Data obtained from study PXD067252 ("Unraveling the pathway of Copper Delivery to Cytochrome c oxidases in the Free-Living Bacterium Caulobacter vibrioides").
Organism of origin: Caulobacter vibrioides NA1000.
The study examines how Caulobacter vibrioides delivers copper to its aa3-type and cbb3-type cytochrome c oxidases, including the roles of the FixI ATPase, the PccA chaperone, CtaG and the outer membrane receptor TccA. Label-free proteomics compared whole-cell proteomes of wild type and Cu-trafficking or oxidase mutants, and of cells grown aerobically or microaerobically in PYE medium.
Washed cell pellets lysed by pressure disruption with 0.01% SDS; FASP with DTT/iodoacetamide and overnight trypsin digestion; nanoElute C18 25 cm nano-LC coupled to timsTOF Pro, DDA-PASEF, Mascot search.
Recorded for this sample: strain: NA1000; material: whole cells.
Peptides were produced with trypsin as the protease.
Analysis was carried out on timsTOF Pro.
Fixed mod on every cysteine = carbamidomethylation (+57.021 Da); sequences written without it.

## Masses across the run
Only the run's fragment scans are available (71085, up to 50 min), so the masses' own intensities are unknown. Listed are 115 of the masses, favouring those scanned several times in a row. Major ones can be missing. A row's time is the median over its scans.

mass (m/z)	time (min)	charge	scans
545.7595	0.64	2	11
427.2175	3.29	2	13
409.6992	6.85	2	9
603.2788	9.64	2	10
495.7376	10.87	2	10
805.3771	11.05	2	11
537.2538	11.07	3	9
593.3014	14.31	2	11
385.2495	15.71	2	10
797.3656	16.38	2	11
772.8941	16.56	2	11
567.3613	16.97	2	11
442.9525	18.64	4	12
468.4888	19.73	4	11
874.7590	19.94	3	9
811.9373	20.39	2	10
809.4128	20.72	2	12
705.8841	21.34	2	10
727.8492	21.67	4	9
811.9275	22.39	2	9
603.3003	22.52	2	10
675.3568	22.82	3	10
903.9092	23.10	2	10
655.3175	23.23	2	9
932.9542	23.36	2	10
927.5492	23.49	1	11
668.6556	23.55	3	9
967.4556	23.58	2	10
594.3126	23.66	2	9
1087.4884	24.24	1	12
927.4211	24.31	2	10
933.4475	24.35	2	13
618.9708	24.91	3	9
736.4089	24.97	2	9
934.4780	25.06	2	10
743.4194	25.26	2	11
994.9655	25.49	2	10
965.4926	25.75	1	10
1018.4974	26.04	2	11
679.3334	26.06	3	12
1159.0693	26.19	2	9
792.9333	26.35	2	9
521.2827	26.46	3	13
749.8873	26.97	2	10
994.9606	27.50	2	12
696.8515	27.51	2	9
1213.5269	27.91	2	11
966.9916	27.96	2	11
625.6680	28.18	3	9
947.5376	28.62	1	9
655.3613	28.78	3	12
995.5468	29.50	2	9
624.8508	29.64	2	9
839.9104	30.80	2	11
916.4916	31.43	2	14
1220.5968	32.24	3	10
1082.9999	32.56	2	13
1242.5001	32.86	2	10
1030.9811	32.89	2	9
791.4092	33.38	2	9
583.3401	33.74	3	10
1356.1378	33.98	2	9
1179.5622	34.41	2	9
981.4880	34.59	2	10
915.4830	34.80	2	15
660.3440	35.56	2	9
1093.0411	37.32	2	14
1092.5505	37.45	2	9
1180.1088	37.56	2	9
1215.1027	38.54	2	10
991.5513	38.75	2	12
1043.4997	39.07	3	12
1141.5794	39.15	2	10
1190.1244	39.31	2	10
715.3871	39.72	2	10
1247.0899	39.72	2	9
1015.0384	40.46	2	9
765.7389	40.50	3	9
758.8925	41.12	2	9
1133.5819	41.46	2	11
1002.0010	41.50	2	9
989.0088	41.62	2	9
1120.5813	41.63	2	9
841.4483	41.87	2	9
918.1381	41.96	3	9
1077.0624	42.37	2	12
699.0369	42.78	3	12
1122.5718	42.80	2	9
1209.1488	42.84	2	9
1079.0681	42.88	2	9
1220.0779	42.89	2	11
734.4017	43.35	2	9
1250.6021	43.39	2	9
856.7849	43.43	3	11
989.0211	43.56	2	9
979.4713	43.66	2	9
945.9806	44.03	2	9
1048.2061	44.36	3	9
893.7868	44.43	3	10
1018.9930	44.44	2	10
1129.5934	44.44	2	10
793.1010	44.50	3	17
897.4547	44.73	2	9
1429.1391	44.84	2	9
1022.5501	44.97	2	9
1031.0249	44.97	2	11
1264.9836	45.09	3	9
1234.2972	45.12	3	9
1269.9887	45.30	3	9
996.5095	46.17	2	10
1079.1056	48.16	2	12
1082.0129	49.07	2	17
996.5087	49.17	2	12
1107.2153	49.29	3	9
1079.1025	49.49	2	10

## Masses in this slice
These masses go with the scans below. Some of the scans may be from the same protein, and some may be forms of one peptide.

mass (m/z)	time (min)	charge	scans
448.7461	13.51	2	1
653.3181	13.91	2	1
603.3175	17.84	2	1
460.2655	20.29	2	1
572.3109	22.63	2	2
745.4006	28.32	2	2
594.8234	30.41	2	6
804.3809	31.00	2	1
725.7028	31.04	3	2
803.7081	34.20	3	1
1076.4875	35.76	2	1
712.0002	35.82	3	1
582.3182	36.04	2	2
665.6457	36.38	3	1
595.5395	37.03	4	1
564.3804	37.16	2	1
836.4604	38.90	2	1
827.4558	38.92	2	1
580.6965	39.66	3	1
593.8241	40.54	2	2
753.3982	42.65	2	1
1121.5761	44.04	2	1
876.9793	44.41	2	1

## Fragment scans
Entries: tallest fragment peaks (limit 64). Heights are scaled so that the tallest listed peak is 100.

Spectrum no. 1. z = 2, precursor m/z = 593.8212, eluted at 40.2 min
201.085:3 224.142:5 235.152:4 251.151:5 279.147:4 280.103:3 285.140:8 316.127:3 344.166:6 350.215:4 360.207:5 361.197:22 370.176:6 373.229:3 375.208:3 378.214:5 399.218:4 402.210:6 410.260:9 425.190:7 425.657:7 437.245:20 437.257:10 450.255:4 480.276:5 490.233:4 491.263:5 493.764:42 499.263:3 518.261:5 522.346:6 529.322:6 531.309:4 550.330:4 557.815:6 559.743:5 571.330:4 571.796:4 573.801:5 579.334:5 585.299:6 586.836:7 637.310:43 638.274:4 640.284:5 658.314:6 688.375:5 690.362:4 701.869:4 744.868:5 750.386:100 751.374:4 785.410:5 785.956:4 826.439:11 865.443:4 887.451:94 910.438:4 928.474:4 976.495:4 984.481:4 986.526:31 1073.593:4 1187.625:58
Peaks accounted for: no ion series assigned
Proposed peptide: unassigned

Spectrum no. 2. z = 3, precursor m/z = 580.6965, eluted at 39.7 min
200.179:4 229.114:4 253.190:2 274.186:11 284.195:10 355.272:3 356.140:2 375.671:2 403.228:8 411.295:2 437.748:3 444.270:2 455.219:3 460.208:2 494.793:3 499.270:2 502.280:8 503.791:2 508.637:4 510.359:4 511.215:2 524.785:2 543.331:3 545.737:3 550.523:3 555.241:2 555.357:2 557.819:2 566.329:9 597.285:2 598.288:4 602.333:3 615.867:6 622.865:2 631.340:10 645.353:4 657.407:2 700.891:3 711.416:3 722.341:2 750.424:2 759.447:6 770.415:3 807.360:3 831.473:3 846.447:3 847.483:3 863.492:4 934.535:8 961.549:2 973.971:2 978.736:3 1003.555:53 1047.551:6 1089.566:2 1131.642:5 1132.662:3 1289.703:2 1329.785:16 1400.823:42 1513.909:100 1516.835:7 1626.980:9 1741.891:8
Peaks accounted for: y2 (274.186), internal IAV (284.195), y3 (403.228), b4 (411.295), y8^2+ (502.280), b5 (510.359), y9-17^2+ (557.819), y9^2+ (566.329), y10^2+ (615.867), y5 (631.340), y8 (1003.555), y9 (1131.642), y11 (1329.785), y12 (1400.823), y13 (1513.909), y14 (1626.980)
Proposed peptide: LIIAVVKPFKLDEVR - confident
Source protein: Nitrogen regulatory protein P-II (glnK, A0A0H3C7U8)

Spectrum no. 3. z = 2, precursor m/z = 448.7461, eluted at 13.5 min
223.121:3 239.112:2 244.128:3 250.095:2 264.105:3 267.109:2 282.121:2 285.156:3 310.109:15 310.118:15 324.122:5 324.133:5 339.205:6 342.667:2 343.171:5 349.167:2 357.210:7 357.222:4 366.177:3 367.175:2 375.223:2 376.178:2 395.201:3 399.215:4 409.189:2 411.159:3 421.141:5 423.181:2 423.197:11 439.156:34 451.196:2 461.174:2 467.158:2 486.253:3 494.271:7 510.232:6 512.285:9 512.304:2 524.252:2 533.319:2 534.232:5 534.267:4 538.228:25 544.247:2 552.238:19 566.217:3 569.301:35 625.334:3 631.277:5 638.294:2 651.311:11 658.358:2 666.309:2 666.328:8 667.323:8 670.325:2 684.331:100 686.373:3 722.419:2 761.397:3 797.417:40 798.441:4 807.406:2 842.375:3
Peaks accounted for: internal HE (267.109), y5^2+ (285.156), internal GHE (324.133), y6^2+ (342.667), y3-18 (357.210), internal HEV (366.177), y3 (375.223), y7^2+ (399.215), internal IDGH (423.197), internal DGHE (439.156), y4-18 (494.271), y4 (512.285), y5 (569.301), b6 (651.311), y6-18 (666.328), y6 (684.331), y7 (797.417)
Proposed peptide: VIDGHEVK - confident
Source protein: Arginine biosynthesis bifunctional protein ArgJ (argJ, Q9A3Y4)

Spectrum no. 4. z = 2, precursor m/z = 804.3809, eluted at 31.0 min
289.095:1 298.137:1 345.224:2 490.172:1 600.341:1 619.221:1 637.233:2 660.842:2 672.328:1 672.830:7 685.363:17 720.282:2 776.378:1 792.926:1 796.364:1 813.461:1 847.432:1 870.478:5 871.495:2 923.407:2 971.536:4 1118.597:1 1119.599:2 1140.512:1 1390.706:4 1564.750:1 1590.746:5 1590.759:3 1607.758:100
Peaks accounted for: b3 (289.095), y3 (345.224), b5 (490.172), b6-18 (619.221), b6 (637.233), y7 (685.363), b7-18 (720.282), y8 (813.461), y9 (870.478), b9 (923.407), y10 (971.536), y11 (1118.597), y14 (1390.706), p (1607.758)
Proposed peptide: GCANSFTGKPGADAVR - confident
Source protein: Arginine biosynthesis bifunctional protein ArgJ (argJ, Q9A3Y4)

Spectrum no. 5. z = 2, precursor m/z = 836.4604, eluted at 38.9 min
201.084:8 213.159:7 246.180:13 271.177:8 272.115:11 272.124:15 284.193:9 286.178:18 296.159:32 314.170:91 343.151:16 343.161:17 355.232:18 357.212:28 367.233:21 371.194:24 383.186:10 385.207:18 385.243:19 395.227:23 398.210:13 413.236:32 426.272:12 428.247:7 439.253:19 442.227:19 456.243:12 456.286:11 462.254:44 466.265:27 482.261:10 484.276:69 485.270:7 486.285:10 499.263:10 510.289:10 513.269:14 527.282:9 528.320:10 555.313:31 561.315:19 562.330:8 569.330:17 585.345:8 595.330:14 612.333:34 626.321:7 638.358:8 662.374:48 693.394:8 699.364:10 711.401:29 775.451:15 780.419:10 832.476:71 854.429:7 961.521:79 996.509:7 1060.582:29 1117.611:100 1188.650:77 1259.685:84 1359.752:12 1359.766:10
Peaks accounted for: b2 (201.084), internal LV (213.159), y2 (246.180), a3 (286.178), b3-18 (296.159), b3 (314.170), internal GVEG (343.161), internal ALVA (355.232), y3-18 (357.212), a4 (385.243), b4-18 (395.227), b4 (413.236), y4 (462.254), b5-18 (466.265), b5 (484.276), b6 (555.313), y5 (561.315), b7 (612.333), y6 (662.374), b8-18 (693.394), b8 (711.401), y7 (775.451), y8 (832.476), y9 (961.521), y10 (1060.582), y11 (1117.611), y12 (1188.650), y13 (1259.685)
Proposed peptide: EALVAAGVEGLTVSEVK - confident
Source protein: Nitrogen regulatory protein P-II (glnK, A0A0H3C7U8)

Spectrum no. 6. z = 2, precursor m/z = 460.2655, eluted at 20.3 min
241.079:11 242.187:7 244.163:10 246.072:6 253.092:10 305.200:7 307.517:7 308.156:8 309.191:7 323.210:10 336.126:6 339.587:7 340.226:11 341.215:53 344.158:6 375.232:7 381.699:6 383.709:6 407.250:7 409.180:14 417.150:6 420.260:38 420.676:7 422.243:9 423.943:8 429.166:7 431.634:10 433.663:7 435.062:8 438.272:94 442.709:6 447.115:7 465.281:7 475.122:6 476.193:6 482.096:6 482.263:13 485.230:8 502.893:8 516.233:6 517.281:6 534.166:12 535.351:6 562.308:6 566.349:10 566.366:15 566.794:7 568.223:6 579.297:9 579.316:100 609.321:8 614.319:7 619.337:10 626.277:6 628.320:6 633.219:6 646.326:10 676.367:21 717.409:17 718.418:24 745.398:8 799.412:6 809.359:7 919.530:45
Peaks accounted for: b2 (241.079), y2 (244.163), y3-18 (323.210), y6^2+ (340.226), y3 (341.215), y4-18 (420.260), y4 (438.272), b4 (482.263), y5 (566.366), b5 (579.316), b6 (676.367), p (919.530)
Proposed peptide: [-17.0265]-QELKPPPK - confident
Source protein: Glutathionylspermidine synthase family (CCNA_02446, A0A0H3CAN6)

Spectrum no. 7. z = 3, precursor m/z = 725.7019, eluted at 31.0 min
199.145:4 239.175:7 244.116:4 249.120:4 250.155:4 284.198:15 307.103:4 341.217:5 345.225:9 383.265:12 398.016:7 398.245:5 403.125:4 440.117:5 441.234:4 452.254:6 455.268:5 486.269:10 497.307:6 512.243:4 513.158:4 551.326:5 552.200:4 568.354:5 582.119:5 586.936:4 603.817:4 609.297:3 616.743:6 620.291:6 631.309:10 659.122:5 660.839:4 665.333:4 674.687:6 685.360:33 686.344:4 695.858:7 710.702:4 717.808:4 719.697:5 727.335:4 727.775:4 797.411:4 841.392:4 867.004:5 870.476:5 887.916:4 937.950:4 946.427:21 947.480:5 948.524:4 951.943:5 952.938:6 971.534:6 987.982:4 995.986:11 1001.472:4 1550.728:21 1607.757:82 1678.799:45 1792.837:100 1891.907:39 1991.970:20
Compared with scan 4, this peptide measures about 567.34 Da heavier. Recurring here: that scan's y3, y7, y9 and y10.
Peaks accounted for: internal VV (199.145), b3 (284.198), y3 (345.225), b4 (383.265), y10^2+ (486.269), b5 (497.307), b6-17 (551.326), b6 (568.354), y19^3+ (631.309), y7 (685.360), y14^2+ (695.858), p-18^3+ (719.697), y9 (870.476), y18-18^2+ (887.916), y19-17^2+ (937.950), y10 (971.534), y20^2+ (995.986), y15 (1550.728), y16 (1607.757), y17 (1678.799), y18 (1792.837), y19 (1891.907)
Proposed peptide: ALVVNAGCANSFTGKPGADAVR - confident
Source protein: Arginine biosynthesis bifunctional protein ArgJ (argJ, Q9A3Y4)

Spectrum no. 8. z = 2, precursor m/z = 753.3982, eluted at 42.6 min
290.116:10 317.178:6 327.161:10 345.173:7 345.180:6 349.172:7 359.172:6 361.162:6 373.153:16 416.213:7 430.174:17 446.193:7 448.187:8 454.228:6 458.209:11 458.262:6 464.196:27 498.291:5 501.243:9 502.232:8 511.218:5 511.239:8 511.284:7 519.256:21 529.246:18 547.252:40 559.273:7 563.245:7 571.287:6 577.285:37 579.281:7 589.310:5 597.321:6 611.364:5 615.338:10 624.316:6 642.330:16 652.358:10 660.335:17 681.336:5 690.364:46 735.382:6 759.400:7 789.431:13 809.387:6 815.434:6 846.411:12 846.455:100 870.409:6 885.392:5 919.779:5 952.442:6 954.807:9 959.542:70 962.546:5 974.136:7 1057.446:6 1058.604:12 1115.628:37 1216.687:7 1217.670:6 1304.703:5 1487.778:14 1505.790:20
Peaks accounted for: b3 (290.116), internal STGV (345.173), y3 (349.172), b4-18 (373.153), b5-18 (430.174), y4-18 (446.193), b5 (448.187), y4 (464.196), a6 (519.256), b6-18 (529.246), b6 (547.252), y5-18 (559.273), y5 (577.285), b7-18 (642.330), y13^2+ (652.358), b7 (660.335), y6 (690.364), y7 (789.431), y8 (846.455), y9 (959.542), y10 (1058.604), y11 (1115.628), y12 (1216.687), p (1505.790)
Proposed peptide: MASTGVIGVILDDSK - confident
Source protein: Arginine biosynthesis bifunctional protein ArgJ (argJ, Q9A3Y4)

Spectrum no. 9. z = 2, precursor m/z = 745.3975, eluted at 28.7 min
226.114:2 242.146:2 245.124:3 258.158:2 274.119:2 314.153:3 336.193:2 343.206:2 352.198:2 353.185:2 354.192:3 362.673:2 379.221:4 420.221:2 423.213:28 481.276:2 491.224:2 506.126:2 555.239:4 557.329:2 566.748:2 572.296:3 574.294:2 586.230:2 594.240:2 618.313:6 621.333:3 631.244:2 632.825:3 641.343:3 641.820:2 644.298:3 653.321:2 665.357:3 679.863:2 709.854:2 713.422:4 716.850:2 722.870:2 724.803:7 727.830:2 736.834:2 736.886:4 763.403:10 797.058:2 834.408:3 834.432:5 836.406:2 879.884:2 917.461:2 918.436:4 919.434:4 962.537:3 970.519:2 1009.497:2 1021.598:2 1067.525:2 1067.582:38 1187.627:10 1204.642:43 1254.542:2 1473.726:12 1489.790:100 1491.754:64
Peaks accounted for: a2 (258.158), y3 (343.206), b3 (423.213), y5 (557.329), b10^2+ (574.294), y7 (713.422), p-17^2+ (736.886), y9 (970.519), y10 (1067.582), y11-17 (1187.627), y11 (1204.642), p (1489.790)
Proposed peptide: WVHPEQGVLTPAR - fairly confident
Source protein: PAS-family GGDEF/EAL protein (CCNA_00692, A0A0H3C5D0)

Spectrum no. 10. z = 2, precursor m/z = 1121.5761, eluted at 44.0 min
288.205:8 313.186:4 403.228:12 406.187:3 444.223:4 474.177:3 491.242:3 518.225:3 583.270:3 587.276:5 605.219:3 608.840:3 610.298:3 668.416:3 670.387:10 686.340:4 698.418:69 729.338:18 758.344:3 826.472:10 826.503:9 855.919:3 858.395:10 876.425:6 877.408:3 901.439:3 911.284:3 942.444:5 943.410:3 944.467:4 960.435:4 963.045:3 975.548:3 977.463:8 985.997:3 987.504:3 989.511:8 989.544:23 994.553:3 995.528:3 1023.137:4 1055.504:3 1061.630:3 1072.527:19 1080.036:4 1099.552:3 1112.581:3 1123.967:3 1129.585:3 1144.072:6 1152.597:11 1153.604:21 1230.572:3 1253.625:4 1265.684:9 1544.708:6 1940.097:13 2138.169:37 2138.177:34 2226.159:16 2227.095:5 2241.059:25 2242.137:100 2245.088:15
Peaks accounted for: y2 (288.205), y3 (403.228), b6-17 (583.270), y6 (698.418), b7 (729.338), y7 (826.472), b8-18 (858.395), b8 (876.425), b9-17 (960.435), b9 (977.463), y8 (989.544), b10-18 (1072.527), p-18^2+ (1112.581), y9 (1152.597), b11 (1253.625), y10 (1265.684), b13 (1544.708), p (2242.137)
Proposed peptide: AALTENEFTLYYQPVVDIR - confident
Source protein: PAS-family GGDEF/EAL protein (CCNA_00692, A0A0H3C5D0)

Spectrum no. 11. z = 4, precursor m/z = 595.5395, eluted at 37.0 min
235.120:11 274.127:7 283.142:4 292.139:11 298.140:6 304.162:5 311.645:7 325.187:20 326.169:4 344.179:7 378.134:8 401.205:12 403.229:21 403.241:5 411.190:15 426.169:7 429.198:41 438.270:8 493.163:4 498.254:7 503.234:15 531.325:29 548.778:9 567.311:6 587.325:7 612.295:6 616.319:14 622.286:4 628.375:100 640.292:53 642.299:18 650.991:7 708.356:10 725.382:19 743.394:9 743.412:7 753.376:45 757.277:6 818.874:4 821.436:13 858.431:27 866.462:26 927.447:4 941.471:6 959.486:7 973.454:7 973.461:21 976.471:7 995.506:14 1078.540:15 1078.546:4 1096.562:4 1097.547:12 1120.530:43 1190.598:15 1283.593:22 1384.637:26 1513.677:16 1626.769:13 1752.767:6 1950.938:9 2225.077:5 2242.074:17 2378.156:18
Peaks accounted for: b2 (235.120), b3-18 (274.127), b3 (292.139), y2 (304.162), b6-18^2+ (311.645), internal PNL (325.187), internal LET-18 (326.169), internal LET (344.179), a4 (401.205), y3 (403.229), b4-18 (411.190), internal YFD (426.169), b4 (429.198), internal PNLL (438.270), b9^2+ (498.254), internal PGHPN (503.234), y4 (531.325), b10^2+ (548.778), internal PNLLE (567.311), a6 (612.295), internal PGHPNL (616.319), b6-18 (622.286), y5 (628.375), b6 (640.292), y10^2+ (642.299), y16^3+ (650.991), y6-18 (725.382), y6 (743.412), b7 (753.376), b14^2+ (818.874), y7 (858.431), b8 (866.462), y15^2+ (927.447), y8 (973.461), b9 (995.506), b10-18 (1078.540), b10 (1096.562), y9 (1120.530), y10 (1283.593), y11 (1384.637), y12 (1513.677), y13 (1626.769), y16 (1950.938), y19-17 (2225.077), y19 (2242.074)
Proposed peptide: HPGHPNLLETYFDDDPKVER - confident
Source protein: Glutathionylspermidine synthase family (CCNA_02446, A0A0H3CAN6)

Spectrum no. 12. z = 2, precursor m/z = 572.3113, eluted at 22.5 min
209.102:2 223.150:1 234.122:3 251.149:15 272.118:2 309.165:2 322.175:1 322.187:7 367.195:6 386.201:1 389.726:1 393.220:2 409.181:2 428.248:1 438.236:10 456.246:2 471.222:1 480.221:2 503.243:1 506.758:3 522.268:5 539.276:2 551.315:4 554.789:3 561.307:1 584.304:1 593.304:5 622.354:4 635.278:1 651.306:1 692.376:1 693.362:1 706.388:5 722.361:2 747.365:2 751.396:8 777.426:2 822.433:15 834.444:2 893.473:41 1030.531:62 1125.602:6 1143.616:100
Peaks accounted for: no ion series assigned
Proposed peptide: unidentified

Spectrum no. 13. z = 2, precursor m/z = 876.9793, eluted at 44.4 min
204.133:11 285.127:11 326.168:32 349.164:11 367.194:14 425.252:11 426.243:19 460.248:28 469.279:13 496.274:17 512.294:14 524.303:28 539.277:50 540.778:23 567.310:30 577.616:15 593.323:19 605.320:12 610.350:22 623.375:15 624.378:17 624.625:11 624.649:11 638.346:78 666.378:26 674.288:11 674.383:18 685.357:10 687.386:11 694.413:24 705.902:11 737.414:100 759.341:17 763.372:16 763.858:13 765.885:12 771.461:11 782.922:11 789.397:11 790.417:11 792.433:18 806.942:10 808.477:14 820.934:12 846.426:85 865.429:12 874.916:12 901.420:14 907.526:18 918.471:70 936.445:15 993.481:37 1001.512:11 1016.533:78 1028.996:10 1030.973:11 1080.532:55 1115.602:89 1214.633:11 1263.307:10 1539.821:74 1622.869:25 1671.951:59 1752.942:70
Peaks accounted for: internal PDL (326.168), y4 (460.248), internal PDLVV (524.303), b6 (539.277), a7 (610.350), internal PDLVVV (623.375), b7 (638.346), y6 (674.383), b8 (737.414), y7 (789.397), y8 (846.426), b10 (907.526), y10 (1016.533), y11 (1115.602), y15 (1539.821), p (1752.942)
Proposed peptide: AAAPDLVVVAGDLTLDGR - fairly confident
Source protein: Metallophosphatase related protein (CCNA_03671, A0A0H3CDQ2)

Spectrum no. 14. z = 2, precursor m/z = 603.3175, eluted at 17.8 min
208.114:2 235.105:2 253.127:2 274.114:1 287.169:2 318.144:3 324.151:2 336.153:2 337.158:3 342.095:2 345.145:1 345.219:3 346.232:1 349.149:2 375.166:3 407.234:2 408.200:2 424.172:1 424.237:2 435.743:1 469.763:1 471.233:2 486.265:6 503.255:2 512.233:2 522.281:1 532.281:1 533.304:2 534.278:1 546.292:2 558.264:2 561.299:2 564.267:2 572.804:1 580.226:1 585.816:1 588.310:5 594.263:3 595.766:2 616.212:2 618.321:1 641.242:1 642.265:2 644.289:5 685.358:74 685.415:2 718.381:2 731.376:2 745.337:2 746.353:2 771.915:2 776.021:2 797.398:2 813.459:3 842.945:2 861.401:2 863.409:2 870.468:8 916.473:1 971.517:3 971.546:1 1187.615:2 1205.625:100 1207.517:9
Compared with scan 4, this peptide measures about 402.13 Da lighter. Shared peaks include scan 4's y3, y7, y8, y9 and y10. Shifted by that mass: scan 4's b6 to 235.105 (b2 here).
Peaks accounted for: b2 (235.105), internal TGK (287.169), b3-18 (318.144), b3 (336.153), y3 (345.219), b4-18 (375.166), y8^2+ (407.234), y9^2+ (435.743), y10^2+ (486.265), b5-18 (503.255), y6 (588.310), b6 (618.321), y7 (685.358), y8 (813.459), b9 (861.401), y9 (870.468), y10 (971.517), p (1205.625)
Proposed peptide: SFTGKPGADAVR - confident
Source protein: Arginine biosynthesis bifunctional protein ArgJ (argJ, Q9A3Y4)

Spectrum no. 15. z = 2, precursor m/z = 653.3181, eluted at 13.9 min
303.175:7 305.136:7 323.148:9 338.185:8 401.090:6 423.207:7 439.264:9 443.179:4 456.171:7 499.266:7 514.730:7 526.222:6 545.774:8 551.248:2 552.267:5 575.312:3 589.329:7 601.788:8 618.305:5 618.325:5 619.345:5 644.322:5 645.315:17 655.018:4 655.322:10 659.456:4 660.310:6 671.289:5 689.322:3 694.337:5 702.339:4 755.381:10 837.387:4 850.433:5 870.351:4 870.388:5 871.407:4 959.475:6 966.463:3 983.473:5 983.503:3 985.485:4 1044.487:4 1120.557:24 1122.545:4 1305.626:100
Peaks accounted for: b3-18 (305.136), b3 (323.148), b5 (551.248), y10-17^2+ (552.267), y6 (618.325), p-18^2+ (644.322), b6-17 (671.289), y7 (755.381), y9-17 (966.463), y9 (983.503), b10 (1044.487), y10 (1120.557)
Proposed peptide: NAHLDHVGAESR - fairly confident
Source protein: Exonuclease-endonuclease-phosphatase (EEP1) protein (CCNA_00905, A0A0H3C6L5)

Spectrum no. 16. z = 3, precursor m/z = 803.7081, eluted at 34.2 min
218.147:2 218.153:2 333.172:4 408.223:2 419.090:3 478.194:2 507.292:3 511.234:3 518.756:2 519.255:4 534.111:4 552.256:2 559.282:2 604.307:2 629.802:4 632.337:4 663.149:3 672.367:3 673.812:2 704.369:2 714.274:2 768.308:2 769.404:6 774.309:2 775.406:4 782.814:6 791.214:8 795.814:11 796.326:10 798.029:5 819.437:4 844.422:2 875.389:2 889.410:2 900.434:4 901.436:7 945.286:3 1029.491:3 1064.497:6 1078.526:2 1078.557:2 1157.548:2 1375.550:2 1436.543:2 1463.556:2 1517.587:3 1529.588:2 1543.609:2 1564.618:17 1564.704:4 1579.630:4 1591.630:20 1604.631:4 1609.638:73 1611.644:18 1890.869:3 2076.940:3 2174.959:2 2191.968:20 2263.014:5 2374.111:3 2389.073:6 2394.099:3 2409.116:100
Peaks accounted for: y2 (218.147), y3 (333.172), internal EMHL (511.234), y4 (519.255), internal HLWD (552.256), b5 (559.282), y10^2+ (629.802), y5 (632.337), b6 (672.367), y6 (769.404), p-17^3+ (798.029), b8 (844.422), b16^2+ (889.410), y7 (900.434), b9 (901.436), y8 (1029.491), b10 (1064.497), y9 (1157.548), b17 (1890.869), b18 (2076.940), b19-17 (2174.959), b19 (2191.968), b20 (2263.014), p (2409.116)
Proposed peptide: TRAETIGDGYSTQEMHLWDAK - confident
Source protein: Acyl-CoA thioesterase II (CCNA_02557, A0A0H3CCF3)

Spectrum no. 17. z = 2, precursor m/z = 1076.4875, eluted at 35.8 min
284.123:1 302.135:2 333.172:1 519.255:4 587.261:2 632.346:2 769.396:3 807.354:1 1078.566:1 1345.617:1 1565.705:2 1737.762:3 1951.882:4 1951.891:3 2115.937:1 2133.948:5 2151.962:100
Relative to scan 16, this peptide measures about 257.14 Da lighter. Recurring here: that scan's y3, y4, y5 and y6. Shifted by that mass: scan 16's b5 to 302.135 (b3 here), b10 to 807.354 (b8 here).
Peaks accounted for: b3-18 (284.123), b3 (302.135), y3 (333.172), y4 (519.255), b6 (587.261), y5 (632.346), y6 (769.396), b8 (807.354), y11 (1345.617), y13 (1565.705), y15 (1737.762), y17 (1951.882), p (2151.962)
Proposed peptide: AETIGDGYSTQEMHLWDAK - confident
Source protein: Acyl-CoA thioesterase II (CCNA_02557, A0A0H3CCF3)

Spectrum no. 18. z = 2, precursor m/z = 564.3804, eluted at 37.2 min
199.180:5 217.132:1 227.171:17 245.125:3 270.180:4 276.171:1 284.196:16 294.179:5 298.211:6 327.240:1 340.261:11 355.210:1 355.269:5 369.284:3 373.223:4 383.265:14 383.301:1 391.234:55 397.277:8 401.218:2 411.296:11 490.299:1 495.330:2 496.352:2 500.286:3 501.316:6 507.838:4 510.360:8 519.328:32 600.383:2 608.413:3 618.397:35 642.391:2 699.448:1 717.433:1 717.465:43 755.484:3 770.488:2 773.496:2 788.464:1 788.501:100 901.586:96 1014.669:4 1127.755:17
Relative to scan 2, the neutral mass is about 612.32 Da lighter. The peaks in common include scan 2's b4 and b5. Shifted by that mass: that scan's y8 to 391.234 (y3 here), y9 to 519.328 (y4 here), y11 to 717.465 (y6 here), y12 to 788.501 (y7 here), y13 to 901.586 (y8 here).
Peaks accounted for: a2 (199.180), internal AVV (270.180), y2-18 (276.171), internal IAV (284.196), y2 (294.179), internal IIA (298.211), internal VVK (327.240), b3 (340.261), y3-18 (373.223), internal IAVV (383.265), a4 (383.301), y3 (391.234), internal IIAV (397.277), b4 (411.296), y4-18 (501.316), y9^2+ (507.838), b5 (510.360), y4 (519.328), y5 (618.397), y6 (717.465), y7 (788.501), y8 (901.586), y9 (1014.669), p (1127.755)
Proposed peptide: LIIAVVKPFK - confident
Source protein: Nitrogen regulatory protein P-II (glnK, A0A0H3C7U8)

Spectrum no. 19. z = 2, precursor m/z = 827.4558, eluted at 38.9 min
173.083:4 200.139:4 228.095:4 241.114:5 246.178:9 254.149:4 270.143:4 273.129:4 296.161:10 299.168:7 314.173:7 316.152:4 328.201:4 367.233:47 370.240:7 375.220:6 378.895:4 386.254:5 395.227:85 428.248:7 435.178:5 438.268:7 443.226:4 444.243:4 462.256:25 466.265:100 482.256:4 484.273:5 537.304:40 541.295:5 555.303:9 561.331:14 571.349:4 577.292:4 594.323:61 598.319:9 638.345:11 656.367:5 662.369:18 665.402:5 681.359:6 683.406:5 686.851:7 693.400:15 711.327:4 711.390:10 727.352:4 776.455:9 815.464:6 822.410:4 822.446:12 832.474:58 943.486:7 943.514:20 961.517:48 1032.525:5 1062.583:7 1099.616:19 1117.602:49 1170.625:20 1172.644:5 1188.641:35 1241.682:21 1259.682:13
Against scan 5, this peptide measures about 18.01 Da lighter. The peaks in common include that scan's y2, y4, y6, y8, y9, y11, y12 and y13. Moved by the same mass: that scan's b3 to 296.161, b4 to 395.227, b5 to 466.265, b6 to 537.304, b7 to 594.323.
Peaks accounted for: y2 (246.178), b3 (296.161), internal VAAG (299.168), internal VSE (316.152), a4 (367.233), y3 (375.220), b4 (395.227), a5 (438.268), y4-18 (444.243), y4 (462.256), b5 (466.265), b6 (537.304), y5 (561.331), b7 (594.323), y6 (662.369), b8 (693.400), y8-17 (815.464), b9 (822.446), y8 (832.474), y9-18 (943.514), y9 (961.517), y11-18 (1099.616), y11 (1117.602), y12-18 (1170.625), y12 (1188.641), y13-18 (1241.682), y13 (1259.682)
Proposed peptide: E[-18.0106]ALVAAGVEGLTVSEVK - tentative
Source protein: Nitrogen regulatory protein P-II (glnK, A0A0H3C7U8), if the peptide is right

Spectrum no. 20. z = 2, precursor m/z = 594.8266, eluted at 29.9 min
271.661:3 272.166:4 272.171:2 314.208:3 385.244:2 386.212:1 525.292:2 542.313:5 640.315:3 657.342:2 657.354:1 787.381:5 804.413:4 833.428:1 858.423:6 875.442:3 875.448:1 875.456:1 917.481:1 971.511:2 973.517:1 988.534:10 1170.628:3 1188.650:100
Peaks accounted for: y2 (272.171), b3 (314.208), b4 (385.244), y4-17 (525.292), y4 (542.313), y5-17 (640.315), y5 (657.342), y6-17 (787.381), y6 (804.413), y7-17 (858.423), y7 (875.448), b8 (917.481), y8-17 (971.511), y8 (988.534), p (1188.650)
Proposed peptide: SLLAFDNRPR - confident
Source protein: Glycosyl hydrolase (CCNA_02102, A0A0H3C8Z0)

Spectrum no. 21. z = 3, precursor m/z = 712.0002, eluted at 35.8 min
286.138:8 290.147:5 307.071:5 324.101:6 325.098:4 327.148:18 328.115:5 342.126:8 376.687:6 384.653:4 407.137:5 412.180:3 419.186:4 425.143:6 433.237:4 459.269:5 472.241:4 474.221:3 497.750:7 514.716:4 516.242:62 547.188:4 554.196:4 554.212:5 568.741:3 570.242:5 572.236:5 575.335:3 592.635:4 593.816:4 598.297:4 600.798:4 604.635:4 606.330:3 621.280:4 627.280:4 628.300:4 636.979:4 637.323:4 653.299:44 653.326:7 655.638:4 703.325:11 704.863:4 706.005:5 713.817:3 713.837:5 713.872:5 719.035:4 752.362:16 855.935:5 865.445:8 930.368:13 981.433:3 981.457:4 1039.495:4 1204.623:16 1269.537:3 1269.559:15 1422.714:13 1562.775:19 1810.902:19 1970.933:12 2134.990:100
Peaks accounted for: y2 (290.147), b2 (324.101), y5^2+ (327.148), internal DDP (328.115), internal PED (342.126), y6^2+ (376.687), b3-18 (407.137), y3 (419.186), b3 (425.143), y7^2+ (433.237), y8^2+ (497.750), y4 (516.242), b4-18 (554.212), y10-18^2+ (593.816), y5 (653.299), p-18^3+ (706.005), y6 (752.362), y7 (865.445), b7 (930.368), y10 (1204.623), b10 (1269.537), y13 (1562.775), y15 (1810.902), y16 (1970.933)
Proposed peptide: YCTFKDDPLEIVHPEDR - confident
Source protein: PAS-family GGDEF/EAL protein (CCNA_00692, A0A0H3C5D0)

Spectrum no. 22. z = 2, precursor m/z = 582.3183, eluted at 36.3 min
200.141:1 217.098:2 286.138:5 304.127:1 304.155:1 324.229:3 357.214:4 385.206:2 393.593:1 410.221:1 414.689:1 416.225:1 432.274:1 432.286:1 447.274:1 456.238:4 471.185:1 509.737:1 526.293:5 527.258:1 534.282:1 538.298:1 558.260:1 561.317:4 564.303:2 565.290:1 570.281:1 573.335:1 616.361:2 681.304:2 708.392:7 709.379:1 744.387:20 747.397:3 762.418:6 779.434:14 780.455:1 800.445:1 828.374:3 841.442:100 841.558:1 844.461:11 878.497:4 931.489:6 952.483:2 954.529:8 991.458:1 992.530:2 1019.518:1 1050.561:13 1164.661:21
Peaks accounted for: b3 (286.138), a4 (357.214), b4 (385.206), y4 (432.286), b5 (456.238), y5 (561.317), y6 (708.392), y7-17 (762.418), y7 (779.434), y8 (878.497), y10 (1050.561)
Proposed peptide: LGDVAFETALK - confident
Source protein: PAS-family GGDEF/EAL protein (CCNA_00692, A0A0H3C5D0)
Probable second peptide in the scan: IPIPPLTEER (2+), giving b3 (324.229), y6 (744.387), y7 (841.442), y8 (954.529)

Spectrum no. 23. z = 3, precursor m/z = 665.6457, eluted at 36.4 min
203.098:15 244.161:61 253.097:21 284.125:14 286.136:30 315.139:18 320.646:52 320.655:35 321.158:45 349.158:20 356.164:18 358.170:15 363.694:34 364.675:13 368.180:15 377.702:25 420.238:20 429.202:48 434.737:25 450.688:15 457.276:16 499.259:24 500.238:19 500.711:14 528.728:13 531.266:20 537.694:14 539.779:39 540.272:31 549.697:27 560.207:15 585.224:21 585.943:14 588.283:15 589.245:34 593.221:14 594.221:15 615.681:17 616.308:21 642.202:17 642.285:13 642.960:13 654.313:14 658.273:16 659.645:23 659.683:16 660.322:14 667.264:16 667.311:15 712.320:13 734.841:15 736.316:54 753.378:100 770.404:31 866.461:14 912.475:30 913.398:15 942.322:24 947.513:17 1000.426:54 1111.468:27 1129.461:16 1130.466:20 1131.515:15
Compared with scan 11, this peptide measures about 384.21 Da lighter. Shared peaks include scan 11's b4, b7 and b8. Moved by the same mass: that scan's y5 to 244.161 (y2 here), y8 to 589.245 (y5 here), y9 to 736.316 (y6 here), y11 to 1000.426 (y8 here), y12 to 1129.461 (y9 here).
Peaks accounted for: y2 (244.161), b6^2+ (320.655), b4 (429.202), y8^2+ (500.711), b10-18^2+ (539.779), b10-17^2+ (540.272), y5 (589.245), p-18^3+ (659.645), y6 (736.316), b7 (753.378), b8 (866.461), y8 (1000.426), y9-18 (1111.468), y9 (1129.461), y9 13C (1130.466)
Proposed peptide: HPGHPNLLETYFDDDPK - confident
Source protein: Glutathionylspermidine synthase family (CCNA_02446, A0A0H3CAN6)

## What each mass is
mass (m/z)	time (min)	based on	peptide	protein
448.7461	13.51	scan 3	VIDGHEVK	argJ
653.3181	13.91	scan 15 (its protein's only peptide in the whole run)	NAHLDHVGAESR	Exonuclease-endonuclease-phosphatase (EEP1) protein (A0A0H3C6L5) (rests on one peptide)
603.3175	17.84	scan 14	SFTGKPGADAVR	argJ
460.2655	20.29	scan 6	[-17.0265]-QELKPPPK	Glutathionylspermidine synthase family (A0A0H3CAN6)
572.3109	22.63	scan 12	not assigned	-
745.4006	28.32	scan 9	WVHPEQGVLTPAR	PAS-family GGDEF/EAL protein (A0A0H3C5D0)
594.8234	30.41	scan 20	SLLAFDNRPR	Glycosyl hydrolase (A0A0H3C8Z0)
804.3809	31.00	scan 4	GCANSFTGKPGADAVR	argJ
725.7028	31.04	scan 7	ALVVNAGCANSFTGKPGADAVR	argJ
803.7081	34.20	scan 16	TRAETIGDGYSTQEMHLWDAK	Acyl-CoA thioesterase II (A0A0H3CCF3)
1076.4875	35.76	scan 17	AETIGDGYSTQEMHLWDAK	Acyl-CoA thioesterase II (A0A0H3CCF3)
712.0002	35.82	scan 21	YCTFKDDPLEIVHPEDR	PAS-family GGDEF/EAL protein (A0A0H3C5D0)
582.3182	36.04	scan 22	LGDVAFETALK	PAS-family GGDEF/EAL protein (A0A0H3C5D0)
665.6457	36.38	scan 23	HPGHPNLLETYFDDDPK	Glutathionylspermidine synthase family (A0A0H3CAN6)
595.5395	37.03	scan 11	HPGHPNLLETYFDDDPKVER	Glutathionylspermidine synthase family (A0A0H3CAN6)
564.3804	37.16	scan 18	LIIAVVKPFK	glnK
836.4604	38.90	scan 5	EALVAAGVEGLTVSEVK	glnK
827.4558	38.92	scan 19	E[-18.0106]ALVAAGVEGLTVSEVK (uncertain)	glnK, if the peptide is right
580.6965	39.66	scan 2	LIIAVVKPFKLDEVR	glnK
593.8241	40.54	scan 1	not assigned	-
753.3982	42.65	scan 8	MASTGVIGVILDDSK	argJ
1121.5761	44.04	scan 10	AALTENEFTLYYQPVVDIR	PAS-family GGDEF/EAL protein (A0A0H3C5D0)
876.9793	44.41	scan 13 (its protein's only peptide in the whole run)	AAAPDLVVVAGDLTLDGR	Metallophosphatase related protein (A0A0H3CDQ2) (rests on one peptide)

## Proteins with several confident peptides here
- Scans 2, 5 and 18: 3 peptides of Nitrogen regulatory protein P-II (glnK, A0A0H3C7U8). These scans cover residues 3-34 of its 112 residues. Scan 19 may belong here too.
- Scans 3, 4, 7, 8 and 14: 5 peptides of Arginine biosynthesis bifunctional protein ArgJ (argJ, Q9A3Y4). These scans cover residues 71-92, 111-125 and 164-171 of its 403 residues.
- Scans 6, 11 and 23: 3 peptides of Glutathionylspermidine synthase family (CCNA_02446, A0A0H3CAN6). These scans cover residues 276-295 and 337-344 of its 387 residues.
- Scans 9, 10, 21 and 22: 4 peptides of PAS-family GGDEF/EAL protein (CCNA_00692, A0A0H3C5D0). These scans cover residues 184-200, 451-469, 482-494 and 508-518 of its 694 residues.
- Scans 16 and 17: 2 peptides of Acyl-CoA thioesterase II (CCNA_02557, A0A0H3CCF3). These scans cover residues 227-247 of its 262 residues.